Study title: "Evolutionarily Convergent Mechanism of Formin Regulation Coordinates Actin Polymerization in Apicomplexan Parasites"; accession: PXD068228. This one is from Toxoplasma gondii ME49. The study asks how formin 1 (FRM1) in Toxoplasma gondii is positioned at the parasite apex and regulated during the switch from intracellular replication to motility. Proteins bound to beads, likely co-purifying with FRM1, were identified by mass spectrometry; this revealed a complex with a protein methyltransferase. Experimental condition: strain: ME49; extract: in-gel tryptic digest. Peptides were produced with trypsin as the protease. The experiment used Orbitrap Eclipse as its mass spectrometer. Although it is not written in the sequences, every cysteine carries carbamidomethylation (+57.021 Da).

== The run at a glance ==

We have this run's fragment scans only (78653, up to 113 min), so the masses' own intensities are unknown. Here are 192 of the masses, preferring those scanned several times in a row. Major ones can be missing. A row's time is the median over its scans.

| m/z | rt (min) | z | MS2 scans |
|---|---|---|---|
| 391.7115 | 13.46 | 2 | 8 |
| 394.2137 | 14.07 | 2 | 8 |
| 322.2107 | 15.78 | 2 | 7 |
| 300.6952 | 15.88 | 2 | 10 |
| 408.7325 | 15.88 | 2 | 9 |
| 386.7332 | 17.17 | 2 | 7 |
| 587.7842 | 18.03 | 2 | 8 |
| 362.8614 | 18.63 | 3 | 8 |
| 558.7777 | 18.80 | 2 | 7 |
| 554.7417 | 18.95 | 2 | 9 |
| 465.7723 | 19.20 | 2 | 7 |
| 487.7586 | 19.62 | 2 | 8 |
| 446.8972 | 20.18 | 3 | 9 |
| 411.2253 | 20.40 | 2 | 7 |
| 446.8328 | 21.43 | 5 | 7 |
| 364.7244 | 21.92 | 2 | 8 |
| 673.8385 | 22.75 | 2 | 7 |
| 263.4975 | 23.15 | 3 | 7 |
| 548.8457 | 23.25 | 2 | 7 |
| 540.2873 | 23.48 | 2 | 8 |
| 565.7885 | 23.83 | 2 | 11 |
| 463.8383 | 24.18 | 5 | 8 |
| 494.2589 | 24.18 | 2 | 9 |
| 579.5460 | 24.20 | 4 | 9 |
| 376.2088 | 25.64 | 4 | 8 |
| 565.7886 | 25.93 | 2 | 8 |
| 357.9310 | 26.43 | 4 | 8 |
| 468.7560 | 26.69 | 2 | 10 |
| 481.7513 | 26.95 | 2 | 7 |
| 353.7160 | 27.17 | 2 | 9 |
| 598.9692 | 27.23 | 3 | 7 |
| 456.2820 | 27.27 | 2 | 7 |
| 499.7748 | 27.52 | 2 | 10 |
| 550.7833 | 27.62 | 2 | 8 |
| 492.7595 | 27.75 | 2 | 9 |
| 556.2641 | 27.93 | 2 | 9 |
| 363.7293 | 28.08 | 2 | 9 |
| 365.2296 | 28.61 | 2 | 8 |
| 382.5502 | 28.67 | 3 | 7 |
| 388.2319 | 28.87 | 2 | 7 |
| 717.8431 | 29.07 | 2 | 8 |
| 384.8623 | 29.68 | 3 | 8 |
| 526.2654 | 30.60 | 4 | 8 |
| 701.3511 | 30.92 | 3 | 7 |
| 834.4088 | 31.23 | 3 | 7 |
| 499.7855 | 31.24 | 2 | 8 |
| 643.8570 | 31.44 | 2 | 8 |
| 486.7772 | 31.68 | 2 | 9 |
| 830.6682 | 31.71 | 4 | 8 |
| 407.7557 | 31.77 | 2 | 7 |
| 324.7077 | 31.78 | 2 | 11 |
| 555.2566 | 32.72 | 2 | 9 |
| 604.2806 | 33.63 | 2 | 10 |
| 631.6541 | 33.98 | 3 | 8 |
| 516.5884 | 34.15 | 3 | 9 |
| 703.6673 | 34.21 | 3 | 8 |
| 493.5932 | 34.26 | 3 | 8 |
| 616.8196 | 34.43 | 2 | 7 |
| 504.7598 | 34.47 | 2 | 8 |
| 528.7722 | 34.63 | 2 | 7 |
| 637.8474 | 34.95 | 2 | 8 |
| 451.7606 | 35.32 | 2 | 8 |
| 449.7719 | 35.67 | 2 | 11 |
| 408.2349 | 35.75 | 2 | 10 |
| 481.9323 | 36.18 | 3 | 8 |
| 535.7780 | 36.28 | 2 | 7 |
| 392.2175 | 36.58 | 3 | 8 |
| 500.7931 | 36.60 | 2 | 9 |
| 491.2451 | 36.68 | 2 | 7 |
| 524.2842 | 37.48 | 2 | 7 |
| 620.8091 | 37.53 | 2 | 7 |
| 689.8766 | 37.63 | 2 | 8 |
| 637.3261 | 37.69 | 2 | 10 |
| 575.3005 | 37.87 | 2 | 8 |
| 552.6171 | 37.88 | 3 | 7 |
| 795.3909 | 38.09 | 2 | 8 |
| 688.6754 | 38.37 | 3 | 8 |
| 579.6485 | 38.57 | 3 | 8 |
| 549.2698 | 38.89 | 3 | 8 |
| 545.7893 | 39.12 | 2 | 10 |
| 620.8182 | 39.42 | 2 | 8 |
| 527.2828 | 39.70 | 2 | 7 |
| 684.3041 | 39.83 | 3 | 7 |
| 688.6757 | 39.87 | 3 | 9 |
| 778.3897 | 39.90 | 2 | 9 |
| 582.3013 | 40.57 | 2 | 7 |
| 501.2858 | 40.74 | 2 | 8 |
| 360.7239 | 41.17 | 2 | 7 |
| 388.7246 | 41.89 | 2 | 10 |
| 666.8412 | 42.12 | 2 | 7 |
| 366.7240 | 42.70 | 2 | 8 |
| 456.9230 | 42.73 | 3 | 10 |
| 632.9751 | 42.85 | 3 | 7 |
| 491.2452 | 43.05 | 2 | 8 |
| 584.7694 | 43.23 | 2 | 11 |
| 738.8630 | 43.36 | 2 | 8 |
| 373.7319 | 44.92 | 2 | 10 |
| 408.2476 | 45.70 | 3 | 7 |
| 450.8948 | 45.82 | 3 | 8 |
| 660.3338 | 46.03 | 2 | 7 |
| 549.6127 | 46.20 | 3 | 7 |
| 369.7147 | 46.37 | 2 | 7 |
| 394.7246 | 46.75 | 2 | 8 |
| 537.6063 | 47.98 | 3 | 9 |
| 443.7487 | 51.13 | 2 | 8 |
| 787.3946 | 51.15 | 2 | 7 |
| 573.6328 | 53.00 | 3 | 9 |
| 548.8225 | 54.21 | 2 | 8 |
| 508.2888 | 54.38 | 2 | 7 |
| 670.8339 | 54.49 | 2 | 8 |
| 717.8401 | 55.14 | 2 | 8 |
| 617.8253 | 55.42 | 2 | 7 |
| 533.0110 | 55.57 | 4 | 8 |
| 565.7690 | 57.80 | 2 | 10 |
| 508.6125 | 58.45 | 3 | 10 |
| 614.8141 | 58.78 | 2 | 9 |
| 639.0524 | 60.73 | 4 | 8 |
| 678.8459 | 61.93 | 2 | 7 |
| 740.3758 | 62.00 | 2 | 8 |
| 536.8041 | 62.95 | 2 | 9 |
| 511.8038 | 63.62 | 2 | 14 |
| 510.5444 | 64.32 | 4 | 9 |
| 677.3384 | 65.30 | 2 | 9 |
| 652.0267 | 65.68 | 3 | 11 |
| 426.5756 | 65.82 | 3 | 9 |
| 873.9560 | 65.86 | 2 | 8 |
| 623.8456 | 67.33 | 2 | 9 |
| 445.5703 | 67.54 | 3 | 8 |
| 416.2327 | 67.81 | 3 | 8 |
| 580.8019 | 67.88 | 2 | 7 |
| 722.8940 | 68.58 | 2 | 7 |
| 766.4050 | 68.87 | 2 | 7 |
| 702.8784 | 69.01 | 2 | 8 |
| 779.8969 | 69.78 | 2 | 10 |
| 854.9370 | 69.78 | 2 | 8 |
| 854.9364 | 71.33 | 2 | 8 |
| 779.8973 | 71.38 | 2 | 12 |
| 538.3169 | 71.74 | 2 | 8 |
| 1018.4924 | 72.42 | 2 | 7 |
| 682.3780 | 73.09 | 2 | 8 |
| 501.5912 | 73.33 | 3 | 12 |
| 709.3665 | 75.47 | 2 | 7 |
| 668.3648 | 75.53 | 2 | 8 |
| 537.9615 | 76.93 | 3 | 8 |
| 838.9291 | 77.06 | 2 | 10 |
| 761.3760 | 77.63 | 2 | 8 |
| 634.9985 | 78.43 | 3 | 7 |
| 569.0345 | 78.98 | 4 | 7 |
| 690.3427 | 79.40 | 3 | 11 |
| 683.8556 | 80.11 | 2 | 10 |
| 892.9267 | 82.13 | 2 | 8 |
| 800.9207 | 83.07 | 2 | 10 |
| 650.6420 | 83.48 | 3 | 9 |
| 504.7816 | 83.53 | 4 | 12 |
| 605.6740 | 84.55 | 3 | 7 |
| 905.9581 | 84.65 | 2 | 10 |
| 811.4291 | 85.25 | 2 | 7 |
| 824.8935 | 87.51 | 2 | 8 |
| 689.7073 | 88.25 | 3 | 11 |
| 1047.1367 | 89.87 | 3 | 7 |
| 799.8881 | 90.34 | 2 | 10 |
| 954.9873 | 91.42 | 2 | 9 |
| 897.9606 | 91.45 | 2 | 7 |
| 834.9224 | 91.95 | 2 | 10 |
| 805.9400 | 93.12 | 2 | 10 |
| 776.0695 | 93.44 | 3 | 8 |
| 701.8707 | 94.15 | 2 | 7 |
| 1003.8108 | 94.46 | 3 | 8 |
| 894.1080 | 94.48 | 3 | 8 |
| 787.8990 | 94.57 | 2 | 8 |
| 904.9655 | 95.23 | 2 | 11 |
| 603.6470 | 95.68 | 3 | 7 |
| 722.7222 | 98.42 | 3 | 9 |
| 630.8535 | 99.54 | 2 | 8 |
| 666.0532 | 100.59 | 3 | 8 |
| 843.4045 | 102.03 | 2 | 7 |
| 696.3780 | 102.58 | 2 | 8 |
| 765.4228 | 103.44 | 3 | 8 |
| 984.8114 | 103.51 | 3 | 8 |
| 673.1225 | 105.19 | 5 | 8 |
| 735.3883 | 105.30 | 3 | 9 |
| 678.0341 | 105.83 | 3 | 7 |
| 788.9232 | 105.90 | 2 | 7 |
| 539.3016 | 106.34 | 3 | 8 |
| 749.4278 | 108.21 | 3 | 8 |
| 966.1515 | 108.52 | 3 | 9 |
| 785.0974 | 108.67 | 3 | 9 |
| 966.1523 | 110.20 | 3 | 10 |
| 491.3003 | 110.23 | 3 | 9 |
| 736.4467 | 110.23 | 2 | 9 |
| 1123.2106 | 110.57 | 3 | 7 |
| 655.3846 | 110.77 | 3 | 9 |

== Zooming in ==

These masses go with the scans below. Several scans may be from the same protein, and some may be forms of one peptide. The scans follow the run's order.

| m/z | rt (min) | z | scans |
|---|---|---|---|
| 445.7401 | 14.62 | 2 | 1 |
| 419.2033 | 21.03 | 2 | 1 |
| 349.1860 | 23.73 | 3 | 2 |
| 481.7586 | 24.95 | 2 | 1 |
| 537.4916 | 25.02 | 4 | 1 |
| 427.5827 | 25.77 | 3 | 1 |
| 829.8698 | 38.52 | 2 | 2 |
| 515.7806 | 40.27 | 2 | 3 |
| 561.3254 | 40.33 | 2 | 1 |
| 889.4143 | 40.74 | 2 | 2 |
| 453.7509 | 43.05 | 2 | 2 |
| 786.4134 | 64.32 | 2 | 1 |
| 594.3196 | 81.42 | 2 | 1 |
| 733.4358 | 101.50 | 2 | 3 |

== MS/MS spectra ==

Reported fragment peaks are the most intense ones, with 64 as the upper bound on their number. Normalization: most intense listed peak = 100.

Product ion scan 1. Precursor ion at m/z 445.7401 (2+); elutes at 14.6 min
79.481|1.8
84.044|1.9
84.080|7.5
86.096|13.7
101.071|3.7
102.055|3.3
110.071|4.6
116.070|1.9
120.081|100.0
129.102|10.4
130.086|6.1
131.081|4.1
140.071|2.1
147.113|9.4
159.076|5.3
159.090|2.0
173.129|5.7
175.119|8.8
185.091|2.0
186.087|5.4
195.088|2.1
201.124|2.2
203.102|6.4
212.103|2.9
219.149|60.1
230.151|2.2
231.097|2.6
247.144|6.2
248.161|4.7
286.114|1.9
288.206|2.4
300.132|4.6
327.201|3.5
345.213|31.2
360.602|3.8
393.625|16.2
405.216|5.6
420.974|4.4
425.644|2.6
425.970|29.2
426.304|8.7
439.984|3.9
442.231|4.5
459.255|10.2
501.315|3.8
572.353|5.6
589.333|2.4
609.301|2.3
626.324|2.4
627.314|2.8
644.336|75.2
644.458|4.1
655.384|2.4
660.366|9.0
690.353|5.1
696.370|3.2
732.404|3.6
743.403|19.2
Peaks accounted for: {"147.113": "y1 +K", "248.161": "y2 +T", "345.213": "y3 +P", "459.255": "y4 +N", "644.336": "y6 +GQ", "743.403": "y7 +V", "247.144": "b2 +FV", "129.102": "y1-18", "130.086": "y1-17", "230.151": "y2-18", "327.201": "y3-18", "442.231": "y4-17", "626.324": "y6-18", "627.314": "y6-17", "219.149": "a2", "186.087": "GQ internal", "212.103": "NP internal", "300.132": "GQN internal", "84.044": "imm Q-17", "84.080": "imm K-17", "101.071": "imm Q", "120.081": "imm F"}
Best hit: FVGQNPTK, confident

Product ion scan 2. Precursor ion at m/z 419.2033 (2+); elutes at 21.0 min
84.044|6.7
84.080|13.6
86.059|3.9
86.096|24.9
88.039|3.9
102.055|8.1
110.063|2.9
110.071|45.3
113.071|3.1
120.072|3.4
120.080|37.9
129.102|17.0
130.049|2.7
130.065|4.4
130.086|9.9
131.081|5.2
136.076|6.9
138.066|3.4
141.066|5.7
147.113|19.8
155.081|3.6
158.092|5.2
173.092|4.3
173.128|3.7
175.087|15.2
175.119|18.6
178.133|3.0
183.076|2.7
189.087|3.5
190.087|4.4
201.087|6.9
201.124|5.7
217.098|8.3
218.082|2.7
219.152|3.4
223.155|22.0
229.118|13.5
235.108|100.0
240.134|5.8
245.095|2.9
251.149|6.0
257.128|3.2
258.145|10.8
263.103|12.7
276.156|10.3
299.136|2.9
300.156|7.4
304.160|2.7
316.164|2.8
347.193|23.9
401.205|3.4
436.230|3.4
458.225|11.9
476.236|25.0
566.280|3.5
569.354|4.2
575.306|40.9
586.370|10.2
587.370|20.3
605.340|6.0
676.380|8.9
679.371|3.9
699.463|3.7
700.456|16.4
Peaks accounted for: {"147.113": "y1 +K", "276.156": "y2 +E", "347.193": "y3 +A", "476.236": "y4 +E", "575.306": "y5 +V", "263.103": "b2 +DF", "129.102": "y1-18", "130.086": "y1-17", "258.145": "y2-18", "458.225": "y4-18", "245.095": "b2-18", "88.039": "a1", "235.108": "a2", "173.092": "EA-28 internal", "183.076": "EA-18 internal", "201.087": "EA internal", "201.124": "VE-28 internal", "229.118": "VE internal", "300.156": "VEA internal", "84.044": "imm E-18", "84.080": "imm K-17", "102.055": "imm E", "120.080": "imm F"}
Best hit: DFVEAEK, confident

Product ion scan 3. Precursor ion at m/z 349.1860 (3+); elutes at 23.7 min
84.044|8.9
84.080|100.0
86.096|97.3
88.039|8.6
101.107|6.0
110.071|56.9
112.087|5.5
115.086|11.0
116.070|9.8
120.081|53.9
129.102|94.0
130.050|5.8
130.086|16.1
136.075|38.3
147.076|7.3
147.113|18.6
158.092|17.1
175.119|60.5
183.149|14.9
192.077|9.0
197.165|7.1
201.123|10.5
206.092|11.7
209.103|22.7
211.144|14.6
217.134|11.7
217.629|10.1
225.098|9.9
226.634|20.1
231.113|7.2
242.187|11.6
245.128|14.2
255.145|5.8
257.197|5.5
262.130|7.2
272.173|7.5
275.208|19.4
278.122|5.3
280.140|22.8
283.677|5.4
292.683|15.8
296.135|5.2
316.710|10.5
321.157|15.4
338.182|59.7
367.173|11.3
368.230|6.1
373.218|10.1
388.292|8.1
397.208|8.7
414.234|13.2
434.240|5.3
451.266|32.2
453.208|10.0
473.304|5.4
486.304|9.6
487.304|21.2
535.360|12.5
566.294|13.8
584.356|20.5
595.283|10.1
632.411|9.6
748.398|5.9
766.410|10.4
Peaks accounted for: {"175.119": "y1 +R", "338.182": "y2 +Y", "451.266": "y3 +L", "566.294": "y4 +D", "766.410": "y6 +SL", "280.140": "b3 +AAH", "367.173": "b4 +S", "595.283": "b6 +LD", "158.092": "y1-17", "321.157": "y2-17", "434.240": "y3-17", "748.398": "y6-18", "262.130": "b3-18", "115.086": "a2", "278.122": "AHS-18 internal", "296.135": "AHS internal", "453.208": "HSLD internal", "86.096": "imm L/I", "88.039": "imm D", "110.071": "imm H", "112.087": "imm R-17", "136.075": "imm Y"}
Best hit: AAHSLDLYR, confident
Likely interfering peptide: KIGDPFLKK, charge 3, m/z 349.22; its peaks: y1 147.113, b2 242.187, y2 275.208, y3 388.292, b4 414.234, y4 535.360, y5 632.411

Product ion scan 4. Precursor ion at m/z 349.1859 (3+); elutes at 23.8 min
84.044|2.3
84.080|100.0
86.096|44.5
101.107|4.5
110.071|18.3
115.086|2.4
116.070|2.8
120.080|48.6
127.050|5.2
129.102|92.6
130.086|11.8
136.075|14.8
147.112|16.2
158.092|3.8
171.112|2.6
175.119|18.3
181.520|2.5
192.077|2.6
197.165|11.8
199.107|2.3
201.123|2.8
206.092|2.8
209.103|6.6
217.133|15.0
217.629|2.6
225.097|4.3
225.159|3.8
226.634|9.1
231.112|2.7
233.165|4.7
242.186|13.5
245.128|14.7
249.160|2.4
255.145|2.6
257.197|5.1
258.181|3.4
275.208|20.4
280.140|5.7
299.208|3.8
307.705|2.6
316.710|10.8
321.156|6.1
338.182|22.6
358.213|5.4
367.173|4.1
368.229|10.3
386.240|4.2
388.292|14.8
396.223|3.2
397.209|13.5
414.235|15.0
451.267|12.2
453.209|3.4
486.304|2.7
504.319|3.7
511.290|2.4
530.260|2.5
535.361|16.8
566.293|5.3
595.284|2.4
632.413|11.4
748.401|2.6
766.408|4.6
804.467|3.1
Same precursor as scan 3 and at about the same time. Shared peaks include that scan's b3, b4, b6, y1, y2, y3, y4 and y6.
Peaks accounted for: {"175.119": "y1 +R", "338.182": "y2 +Y", "451.267": "y3 +L", "566.293": "y4 +D", "766.408": "y6 +SL", "280.140": "b3 +AAH", "367.173": "b4 +S", "595.284": "b6 +LD", "158.092": "y1-17", "321.156": "y2-17", "748.401": "y6-18", "115.086": "a2", "453.209": "HSLD internal", "86.096": "imm L/I", "110.071": "imm H", "136.075": "imm Y"}
Best hit: AAHSLDLYR, confident
Likely interfering peptide: KIGDPFLKK, charge 3, m/z 349.22; its peaks: y1 147.112, b2 242.186, y2 275.208, b3 299.208, y3 388.292, b4 414.235, b5 511.290, y4 535.361, y5 632.413

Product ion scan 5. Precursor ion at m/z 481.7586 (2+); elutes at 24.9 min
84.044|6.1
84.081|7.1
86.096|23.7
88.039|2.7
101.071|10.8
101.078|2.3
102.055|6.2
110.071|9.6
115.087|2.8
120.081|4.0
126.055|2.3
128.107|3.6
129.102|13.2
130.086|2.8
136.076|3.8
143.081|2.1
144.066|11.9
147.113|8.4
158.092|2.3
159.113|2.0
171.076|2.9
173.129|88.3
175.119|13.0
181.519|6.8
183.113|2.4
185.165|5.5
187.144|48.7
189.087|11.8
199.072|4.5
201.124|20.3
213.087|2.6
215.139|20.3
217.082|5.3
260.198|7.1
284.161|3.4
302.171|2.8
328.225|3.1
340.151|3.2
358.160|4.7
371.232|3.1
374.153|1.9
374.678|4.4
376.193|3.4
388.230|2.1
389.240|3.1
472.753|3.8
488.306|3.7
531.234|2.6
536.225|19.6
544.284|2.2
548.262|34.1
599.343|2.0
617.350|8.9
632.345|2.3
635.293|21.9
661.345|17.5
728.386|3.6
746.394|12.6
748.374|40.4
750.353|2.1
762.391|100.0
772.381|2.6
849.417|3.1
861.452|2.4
Peaks accounted for: {"175.119": "y1 +R", "388.230": "y3 +NV", "548.262": "y4 +C", "661.345": "y5 +I", "762.391": "y6 +T", "201.124": "b2 +TV", "302.171": "b3 +T", "158.092": "y1-17", "531.234": "y4-17", "183.113": "b2-18", "284.161": "b3-18", "173.129": "a2", "472.753": "parent-18(2+)", "187.144": "TI-28 internal", "215.139": "TI internal", "86.096": "imm L/I"}
Best hit: TVTICNVR, confident

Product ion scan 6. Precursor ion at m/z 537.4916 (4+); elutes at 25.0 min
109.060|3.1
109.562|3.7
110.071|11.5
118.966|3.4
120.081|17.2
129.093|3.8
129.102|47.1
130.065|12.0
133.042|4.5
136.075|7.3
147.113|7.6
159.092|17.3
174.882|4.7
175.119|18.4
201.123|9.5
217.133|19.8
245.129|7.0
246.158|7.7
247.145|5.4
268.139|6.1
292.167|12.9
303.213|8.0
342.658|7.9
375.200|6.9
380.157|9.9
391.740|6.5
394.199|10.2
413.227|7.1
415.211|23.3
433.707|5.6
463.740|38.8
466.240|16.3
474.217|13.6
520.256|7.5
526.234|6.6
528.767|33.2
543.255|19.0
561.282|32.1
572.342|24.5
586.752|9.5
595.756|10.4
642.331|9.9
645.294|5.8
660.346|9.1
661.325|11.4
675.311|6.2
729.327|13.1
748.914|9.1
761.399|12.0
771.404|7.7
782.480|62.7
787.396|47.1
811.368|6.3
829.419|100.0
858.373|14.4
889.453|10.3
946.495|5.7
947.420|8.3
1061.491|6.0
Peaks accounted for: {"175.119": "y1 +R", "303.213": "y2 +K", "787.396": "y6", "394.199": "y6(2+)", "947.420": "y7 +C", "474.217": "y7(2+)", "595.756": "y9(2+) +EN", "645.294": "y10(2+) +V", "543.255": "b4", "729.327": "b5 +W", "858.373": "b6 +E", "586.752": "y9-18(2+)", "268.139": "b2-17", "526.234": "b4-17", "133.042": "imm C(cam)", "159.092": "imm W"}
Best hit: QREEWEVENCPEEEKR, confident

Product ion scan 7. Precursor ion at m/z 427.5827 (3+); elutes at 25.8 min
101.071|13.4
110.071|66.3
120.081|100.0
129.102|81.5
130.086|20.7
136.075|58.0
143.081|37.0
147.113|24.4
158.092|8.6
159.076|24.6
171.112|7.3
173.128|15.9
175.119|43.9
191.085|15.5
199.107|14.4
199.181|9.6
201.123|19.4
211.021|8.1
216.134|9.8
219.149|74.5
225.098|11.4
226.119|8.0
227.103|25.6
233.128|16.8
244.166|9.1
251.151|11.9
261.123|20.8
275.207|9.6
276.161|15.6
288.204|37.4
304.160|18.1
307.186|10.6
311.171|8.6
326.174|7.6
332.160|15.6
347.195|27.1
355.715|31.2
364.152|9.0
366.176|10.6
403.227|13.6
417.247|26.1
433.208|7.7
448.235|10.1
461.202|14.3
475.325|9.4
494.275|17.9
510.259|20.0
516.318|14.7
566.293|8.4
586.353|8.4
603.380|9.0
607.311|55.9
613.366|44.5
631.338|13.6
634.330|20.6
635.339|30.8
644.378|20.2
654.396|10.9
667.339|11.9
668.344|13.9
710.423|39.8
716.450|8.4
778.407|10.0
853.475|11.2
Peaks accounted for: {"175.119": "y1 +R", "304.160": "y2 +E", "417.247": "y3 +I", "516.318": "y4 +V", "613.366": "y5 +P", "307.186": "y5(2+)", "710.423": "y6 +P", "355.715": "y6(2+)", "158.092": "y1-17", "347.195": "y6-17(2+)", "225.098": "b2-18", "326.174": "b6-17(2+)", "101.071": "a1"}
Best hit: QNLSKPPVIER, confident

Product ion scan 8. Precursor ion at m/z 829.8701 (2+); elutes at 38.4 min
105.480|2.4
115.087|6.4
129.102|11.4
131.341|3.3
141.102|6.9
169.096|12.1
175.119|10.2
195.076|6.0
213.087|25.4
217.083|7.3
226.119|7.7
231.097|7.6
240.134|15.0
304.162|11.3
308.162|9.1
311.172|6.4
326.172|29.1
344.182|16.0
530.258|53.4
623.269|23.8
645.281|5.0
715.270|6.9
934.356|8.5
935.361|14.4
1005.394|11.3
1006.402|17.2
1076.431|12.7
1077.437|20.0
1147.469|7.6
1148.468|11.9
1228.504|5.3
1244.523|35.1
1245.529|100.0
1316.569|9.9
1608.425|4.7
Peaks accounted for: {"175.119": "y1 +R", "304.162": "y2 +E", "530.258": "y4 +PE", "645.281": "y5 +D", "934.356": "y7 +CE", "1005.394": "y8 +A", "1076.431": "y9 +A", "1147.469": "y10 +A", "1244.523": "y11 +P", "231.097": "b2 +ET", "344.182": "b3 +L", "213.087": "b2-18", "326.172": "b3-18", "141.102": "AP-28 internal", "169.096": "AP internal", "240.134": "APA internal", "311.172": "APAA internal"}
Best hit: ETLAPAAACEDPEER, confident

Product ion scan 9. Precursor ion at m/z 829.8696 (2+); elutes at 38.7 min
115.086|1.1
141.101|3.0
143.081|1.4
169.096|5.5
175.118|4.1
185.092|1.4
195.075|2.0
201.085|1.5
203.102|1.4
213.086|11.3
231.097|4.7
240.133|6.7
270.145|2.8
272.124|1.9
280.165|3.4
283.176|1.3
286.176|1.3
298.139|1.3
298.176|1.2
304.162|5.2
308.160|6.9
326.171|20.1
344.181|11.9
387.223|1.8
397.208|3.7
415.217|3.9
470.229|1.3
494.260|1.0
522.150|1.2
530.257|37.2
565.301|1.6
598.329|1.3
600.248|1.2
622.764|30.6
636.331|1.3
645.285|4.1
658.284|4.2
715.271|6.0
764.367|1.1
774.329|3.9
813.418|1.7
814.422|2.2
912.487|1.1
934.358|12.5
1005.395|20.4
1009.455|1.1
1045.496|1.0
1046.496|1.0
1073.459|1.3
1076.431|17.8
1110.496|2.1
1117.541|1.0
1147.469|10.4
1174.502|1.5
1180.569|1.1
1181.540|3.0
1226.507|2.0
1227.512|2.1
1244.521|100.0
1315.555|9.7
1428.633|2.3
Same precursor as scan 8 and at about the same time. Recurring here: that scan's y2, y4, y5, y7, y8, y9, y10 and y11.
Peaks accounted for: {"175.118": "y1 +R", "304.162": "y2 +E", "530.257": "y4 +PE", "645.285": "y5 +D", "774.329": "y6 +E", "934.358": "y7 +C", "1005.395": "y8 +A", "1076.431": "y9 +A", "1147.469": "y10 +A", "1244.521": "y11 +P", "622.764": "y11(2+)", "1315.555": "y12 +A", "658.284": "y12(2+)", "1428.633": "y13 +L", "231.097": "b2 +ET", "344.181": "b3 +L", "415.217": "b4 +A", "1226.507": "y11-18", "213.086": "b2-18", "326.171": "b3-18", "397.208": "b4-18", "494.260": "b5-18", "565.301": "b6-18", "636.331": "b7-18", "203.102": "a2", "387.223": "a4", "115.086": "AA-28 internal", "141.101": "AP-28 internal", "143.081": "AA internal", "169.096": "AP internal", "240.133": "APA internal", "286.176": "TLA internal", "600.248": "PAAACE internal", "1227.512": "y11-18+i"}
Best hit: ETLAPAAACEDPEER, confident

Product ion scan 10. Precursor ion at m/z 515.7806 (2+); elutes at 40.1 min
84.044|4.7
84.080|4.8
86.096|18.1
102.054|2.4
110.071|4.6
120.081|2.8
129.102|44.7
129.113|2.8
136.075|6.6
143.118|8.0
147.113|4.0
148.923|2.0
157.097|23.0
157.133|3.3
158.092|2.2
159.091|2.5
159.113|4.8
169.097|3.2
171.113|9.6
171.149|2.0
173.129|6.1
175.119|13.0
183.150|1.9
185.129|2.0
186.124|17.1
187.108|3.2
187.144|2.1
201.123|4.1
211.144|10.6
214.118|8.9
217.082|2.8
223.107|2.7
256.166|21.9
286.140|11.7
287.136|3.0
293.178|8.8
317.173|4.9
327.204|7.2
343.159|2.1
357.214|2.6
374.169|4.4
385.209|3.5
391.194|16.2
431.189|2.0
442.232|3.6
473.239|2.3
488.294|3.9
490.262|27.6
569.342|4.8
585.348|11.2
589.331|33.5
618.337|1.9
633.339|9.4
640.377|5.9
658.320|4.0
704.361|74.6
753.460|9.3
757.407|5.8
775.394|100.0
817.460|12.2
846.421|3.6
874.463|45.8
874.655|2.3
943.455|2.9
Peaks accounted for: {"175.119": "y1 +R", "391.194": "y3 +SE", "490.262": "y4 +V", "589.331": "y5 +V", "704.361": "y6 +D", "775.394": "y7 +A", "874.463": "y8 +V", "157.097": "b2 +GV", "256.166": "b3 +V", "327.204": "b4 +A", "442.232": "b5 +D", "158.092": "y1-17", "287.136": "y2-17", "374.169": "y3-17", "473.239": "y4-17", "129.102": "a2", "143.118": "VA-28 internal", "159.113": "VS-28 internal", "169.097": "VS-18 internal", "171.113": "VA internal", "187.108": "VS internal", "217.082": "SE internal", "286.140": "VAD internal", "385.209": "VVAD internal", "84.044": "imm E-18", "102.054": "imm E", "129.113": "imm R"}
Best hit: GVVADVVSER, confident

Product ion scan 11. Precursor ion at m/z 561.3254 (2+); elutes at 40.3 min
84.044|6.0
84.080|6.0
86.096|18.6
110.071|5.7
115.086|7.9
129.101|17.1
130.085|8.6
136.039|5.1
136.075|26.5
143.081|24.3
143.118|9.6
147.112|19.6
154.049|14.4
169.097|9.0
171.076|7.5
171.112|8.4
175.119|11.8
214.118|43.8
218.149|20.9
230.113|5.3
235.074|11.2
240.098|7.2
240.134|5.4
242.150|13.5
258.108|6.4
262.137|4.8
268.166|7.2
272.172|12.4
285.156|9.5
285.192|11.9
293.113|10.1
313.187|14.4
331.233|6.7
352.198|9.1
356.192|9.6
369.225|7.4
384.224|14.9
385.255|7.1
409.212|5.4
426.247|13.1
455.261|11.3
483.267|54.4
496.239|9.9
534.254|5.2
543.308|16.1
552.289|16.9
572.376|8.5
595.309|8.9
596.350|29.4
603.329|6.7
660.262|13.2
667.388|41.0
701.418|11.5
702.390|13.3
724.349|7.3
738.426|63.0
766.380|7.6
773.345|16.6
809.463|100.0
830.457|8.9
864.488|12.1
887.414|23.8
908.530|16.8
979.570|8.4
Peaks accounted for: {"175.119": "y1 +R", "272.172": "y2 +P", "369.225": "y3 +P", "426.247": "y4 +G", "483.267": "y5 +G", "596.350": "y6 +L", "667.388": "y7 +A", "738.426": "y8 +A", "809.463": "y9 +A", "908.530": "y10 +V", "979.570": "y11 +A", "143.081": "b2 +AA", "214.118": "b3 +A", "313.187": "b4 +V", "384.224": "b5 +A", "455.261": "b6 +A", "352.198": "y3-17", "115.086": "a2", "285.192": "a4", "143.118": "AV-28 internal", "171.112": "AV internal", "242.150": "AAV internal", "86.096": "imm L/I"}
Best hit: AAAVAAALGGPPR, confident
Likely interfering peptide: SM(+15.99)YEVSFDK, charge 2, m/z 561.24; its peaks: y1 147.112, b2 235.074, y4 496.239, y5 595.309, y6 724.349, y7 887.414

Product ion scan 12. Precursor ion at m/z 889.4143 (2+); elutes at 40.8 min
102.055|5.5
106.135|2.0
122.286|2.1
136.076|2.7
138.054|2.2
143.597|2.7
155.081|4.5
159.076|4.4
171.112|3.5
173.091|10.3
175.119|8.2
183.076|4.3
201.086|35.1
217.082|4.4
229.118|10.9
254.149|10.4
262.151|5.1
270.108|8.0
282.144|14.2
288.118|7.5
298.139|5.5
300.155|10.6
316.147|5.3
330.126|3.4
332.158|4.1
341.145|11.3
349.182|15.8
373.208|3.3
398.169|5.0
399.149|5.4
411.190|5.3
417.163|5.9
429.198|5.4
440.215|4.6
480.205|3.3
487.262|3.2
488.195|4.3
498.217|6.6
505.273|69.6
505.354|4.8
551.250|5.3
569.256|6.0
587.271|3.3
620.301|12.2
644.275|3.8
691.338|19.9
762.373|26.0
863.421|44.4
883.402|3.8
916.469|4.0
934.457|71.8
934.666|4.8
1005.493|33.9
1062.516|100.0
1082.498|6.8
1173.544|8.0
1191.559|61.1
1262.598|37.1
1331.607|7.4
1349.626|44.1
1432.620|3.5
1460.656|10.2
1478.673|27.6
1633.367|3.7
Peaks accounted for: {"175.119": "y1 +R", "262.151": "y2 +S", "349.182": "y3 +S", "505.273": "y5 +GV", "620.301": "y6 +D", "691.338": "y7 +A", "762.373": "y8 +A", "863.421": "y9 +T", "934.457": "y10 +A", "1005.493": "y11 +A", "1062.516": "y12 +G", "1191.559": "y13 +E", "1262.598": "y14 +A", "1349.626": "y15 +S", "1478.673": "y16 +E", "201.086": "b2 +EA", "300.155": "b3 +V", "429.198": "b4 +E", "587.271": "b6 +SA", "332.158": "y3-17", "487.262": "y5-18", "1173.544": "y13-18", "1331.607": "y15-18", "1460.656": "y16-18", "183.076": "b2-18", "282.144": "b3-18", "411.190": "b4-18", "498.217": "b5-18", "569.256": "b6-18", "102.055": "a1", "173.091": "a2", "159.076": "SA internal", "171.112": "AV internal", "217.082": "ES internal", "229.118": "VE internal", "270.108": "ESA-18 internal", "288.118": "ESA internal", "417.163": "ESAE internal"}
Best hit: EAVESAEGAATAADGVSSR, confident

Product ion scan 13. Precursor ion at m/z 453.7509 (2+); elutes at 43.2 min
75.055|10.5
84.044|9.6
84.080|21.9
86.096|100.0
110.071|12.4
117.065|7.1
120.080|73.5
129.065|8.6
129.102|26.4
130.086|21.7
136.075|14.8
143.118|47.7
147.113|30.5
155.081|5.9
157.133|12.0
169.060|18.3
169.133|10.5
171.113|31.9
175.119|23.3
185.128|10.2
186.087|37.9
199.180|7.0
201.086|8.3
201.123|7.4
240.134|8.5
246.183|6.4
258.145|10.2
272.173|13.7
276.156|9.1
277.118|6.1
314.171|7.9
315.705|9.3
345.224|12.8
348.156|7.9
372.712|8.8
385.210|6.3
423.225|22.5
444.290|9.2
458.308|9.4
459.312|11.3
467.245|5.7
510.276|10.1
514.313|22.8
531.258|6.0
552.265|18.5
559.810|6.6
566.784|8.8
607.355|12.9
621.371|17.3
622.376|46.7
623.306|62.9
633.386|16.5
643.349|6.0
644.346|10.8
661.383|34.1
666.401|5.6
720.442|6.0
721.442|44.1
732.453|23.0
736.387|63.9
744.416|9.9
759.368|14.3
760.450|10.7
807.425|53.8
Peaks accounted for: {"147.113": "y1 +K", "276.156": "y2 +E", "423.225": "y3 +F", "552.265": "y4 +E", "623.306": "y5 +A", "736.387": "y6 +I", "807.425": "y7 +A", "171.113": "b2 +VA", "129.102": "y1-18", "130.086": "y1-17", "258.145": "y2-18", "143.118": "a2", "157.133": "AI-28 internal", "185.128": "AI internal", "201.086": "AE internal", "277.118": "EF internal", "314.171": "IAE internal", "348.156": "AEF internal", "385.210": "AIAE internal", "84.044": "imm E-18", "84.080": "imm K-17", "86.096": "imm L/I", "120.080": "imm F"}
Best hit: VAIAEFEK, confident

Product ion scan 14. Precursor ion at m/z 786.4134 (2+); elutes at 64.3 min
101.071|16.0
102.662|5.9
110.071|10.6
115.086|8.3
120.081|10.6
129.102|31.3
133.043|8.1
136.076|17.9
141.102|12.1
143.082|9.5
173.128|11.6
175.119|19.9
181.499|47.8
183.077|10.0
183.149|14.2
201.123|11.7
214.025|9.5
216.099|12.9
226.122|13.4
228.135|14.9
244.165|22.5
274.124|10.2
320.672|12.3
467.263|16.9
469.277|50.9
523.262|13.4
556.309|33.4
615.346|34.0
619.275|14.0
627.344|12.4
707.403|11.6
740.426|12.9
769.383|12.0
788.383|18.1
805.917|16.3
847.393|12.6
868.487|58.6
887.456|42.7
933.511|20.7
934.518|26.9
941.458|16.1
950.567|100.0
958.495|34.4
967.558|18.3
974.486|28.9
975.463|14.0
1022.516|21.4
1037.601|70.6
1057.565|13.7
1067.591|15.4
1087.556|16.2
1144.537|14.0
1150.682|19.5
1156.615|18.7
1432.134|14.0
Peaks accounted for: {"244.165": "y2 +PK", "469.277": "y5 +PGA", "556.309": "y6 +S", "627.344": "y7 +A", "740.426": "y8 +L", "950.567": "y10 +PL", "1037.601": "y11 +S", "1150.682": "y12 +L", "129.102": "y1-18", "133.043": "imm C(cam)"}
Best hit: SSSCLSPLLASPGAPK, fairly confident

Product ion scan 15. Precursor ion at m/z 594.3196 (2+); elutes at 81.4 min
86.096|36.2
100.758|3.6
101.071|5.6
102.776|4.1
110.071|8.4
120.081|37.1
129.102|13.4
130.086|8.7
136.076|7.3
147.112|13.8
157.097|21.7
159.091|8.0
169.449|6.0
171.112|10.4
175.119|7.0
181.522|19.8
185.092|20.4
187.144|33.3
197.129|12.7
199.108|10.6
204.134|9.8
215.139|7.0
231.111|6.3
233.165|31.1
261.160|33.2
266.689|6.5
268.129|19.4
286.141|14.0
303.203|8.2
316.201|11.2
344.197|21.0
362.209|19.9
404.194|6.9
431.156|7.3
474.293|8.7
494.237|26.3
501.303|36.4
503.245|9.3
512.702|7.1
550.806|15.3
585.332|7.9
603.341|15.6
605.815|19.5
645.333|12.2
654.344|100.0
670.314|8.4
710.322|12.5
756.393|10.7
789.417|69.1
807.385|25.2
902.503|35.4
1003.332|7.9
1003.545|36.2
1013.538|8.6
Peaks accounted for: {"147.112": "y1 +K", "474.293": "y4 +DIV", "603.341": "y5 +E", "789.417": "y6 +W", "902.503": "y7 +L", "1003.545": "y8 +T", "550.806": "y9(2+) +P", "185.092": "b2 +SP", "286.141": "b3 +T", "129.102": "y1-18", "130.086": "y1-17", "585.332": "y5-18", "268.129": "b3-18", "157.097": "a2", "431.156": "WED internal", "86.096": "imm L/I", "159.091": "imm W"}
Best hit: SPTLWEDIVK, confident

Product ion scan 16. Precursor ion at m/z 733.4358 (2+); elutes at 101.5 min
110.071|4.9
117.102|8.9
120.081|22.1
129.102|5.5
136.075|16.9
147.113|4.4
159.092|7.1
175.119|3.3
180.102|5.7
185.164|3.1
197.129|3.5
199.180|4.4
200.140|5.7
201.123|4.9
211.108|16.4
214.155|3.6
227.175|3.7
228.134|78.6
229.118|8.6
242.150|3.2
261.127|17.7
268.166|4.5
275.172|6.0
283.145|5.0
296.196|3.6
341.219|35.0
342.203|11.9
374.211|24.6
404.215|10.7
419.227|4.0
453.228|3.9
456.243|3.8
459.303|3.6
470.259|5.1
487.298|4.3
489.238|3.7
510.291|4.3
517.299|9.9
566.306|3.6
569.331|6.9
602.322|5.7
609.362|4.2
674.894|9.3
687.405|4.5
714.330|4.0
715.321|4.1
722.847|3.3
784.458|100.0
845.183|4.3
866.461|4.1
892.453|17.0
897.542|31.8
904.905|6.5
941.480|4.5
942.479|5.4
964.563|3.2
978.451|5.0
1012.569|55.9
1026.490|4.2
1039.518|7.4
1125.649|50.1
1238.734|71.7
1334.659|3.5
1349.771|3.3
Peaks accounted for: {"147.113": "y1 +K", "275.172": "y3 +GA", "404.215": "y4 +E", "517.299": "y5 +I", "687.405": "y7 +GI", "784.458": "y8 +P", "897.542": "y9 +L", "1012.569": "y10 +D", "1125.649": "y11 +L", "1238.734": "y12 +L", "228.134": "b2 +VQ", "341.219": "b3 +L", "569.331": "b5 +LD", "129.102": "y1-18", "201.123": "y2-17", "1349.771": "y13-17", "674.894": "y13-18(2+)", "211.108": "b2-17", "200.140": "a2", "199.180": "LL-28 internal", "214.155": "QL-28 internal", "227.175": "LL internal", "229.118": "LD internal", "242.150": "QL internal", "268.166": "LPG internal", "342.203": "LLD internal", "470.259": "QLLD internal", "510.291": "PGIIE internal"}
Best hit: VQLLDLPGIIEGAK, confident

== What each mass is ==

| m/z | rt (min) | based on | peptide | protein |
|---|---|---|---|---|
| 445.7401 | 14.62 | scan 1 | FVGQNPTK | Integral membrane protein, putative (A0A125YL81) |
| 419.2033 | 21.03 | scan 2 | DFVEAEK | Integral membrane protein, putative (A0A125YL81) |
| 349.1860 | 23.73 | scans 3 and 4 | AAHSLDLYR | Integral membrane protein, putative (A0A125YL81) |
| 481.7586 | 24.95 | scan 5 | TVTICNVR | Uncharacterized protein (S8GIW8) |
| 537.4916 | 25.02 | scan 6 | QREEWEVENCPEEEKR | Integral membrane protein, putative (A0A125YL81) |
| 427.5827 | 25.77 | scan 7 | QNLSKPPVIER | Lsm12, putative (A0A125YLI2) |
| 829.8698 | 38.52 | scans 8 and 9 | ETLAPAAACEDPEER | Uncharacterized protein (S8GIW8) |
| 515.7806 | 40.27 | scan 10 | GVVADVVSER | Lsm12, putative (A0A125YLI2) |
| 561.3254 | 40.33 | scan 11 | AAAVAAALGGPPR | Uncharacterized protein (S8GIW8) |
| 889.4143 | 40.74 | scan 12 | EAVESAEGAATAADGVSSR | Lsm12, putative (A0A125YLI2) |
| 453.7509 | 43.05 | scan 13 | VAIAEFEK | Lsm12, putative (A0A125YLI2) |
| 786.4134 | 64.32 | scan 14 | SSSCLSPLLASPGAPK | Uncharacterized protein (S8GIW8) |
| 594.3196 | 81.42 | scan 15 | SPTLWEDIVK | Uncharacterized protein (S8GIW8) |
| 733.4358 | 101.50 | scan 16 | VQLLDLPGIIEGAK | Developmentally-regulated GTP-binding protein 1 (A0A125YSF2) |

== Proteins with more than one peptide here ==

- Scans 1, 2, 3, 4 and 6: 4 peptides of Integral membrane protein, putative (TGME49_266800, A0A125YL81). These scans cover residues 43-51, 128-150 and 261-268 of its 302 residues.
- Scans 5, 8, 9, 11, 14 and 15: 5 peptides of Uncharacterized protein (TGME49_270750, S8GIW8). These scans cover residues 132-144, 156-171, 588-605 and 746-760 of its 1011 residues.
- Scans 7, 10, 12 and 13: 4 peptides of Lsm12, putative (TGME49_232720, A0A125YLI2). These scans cover residues 77-86, 93-103, 112-119 and 229-247 of its 249 residues.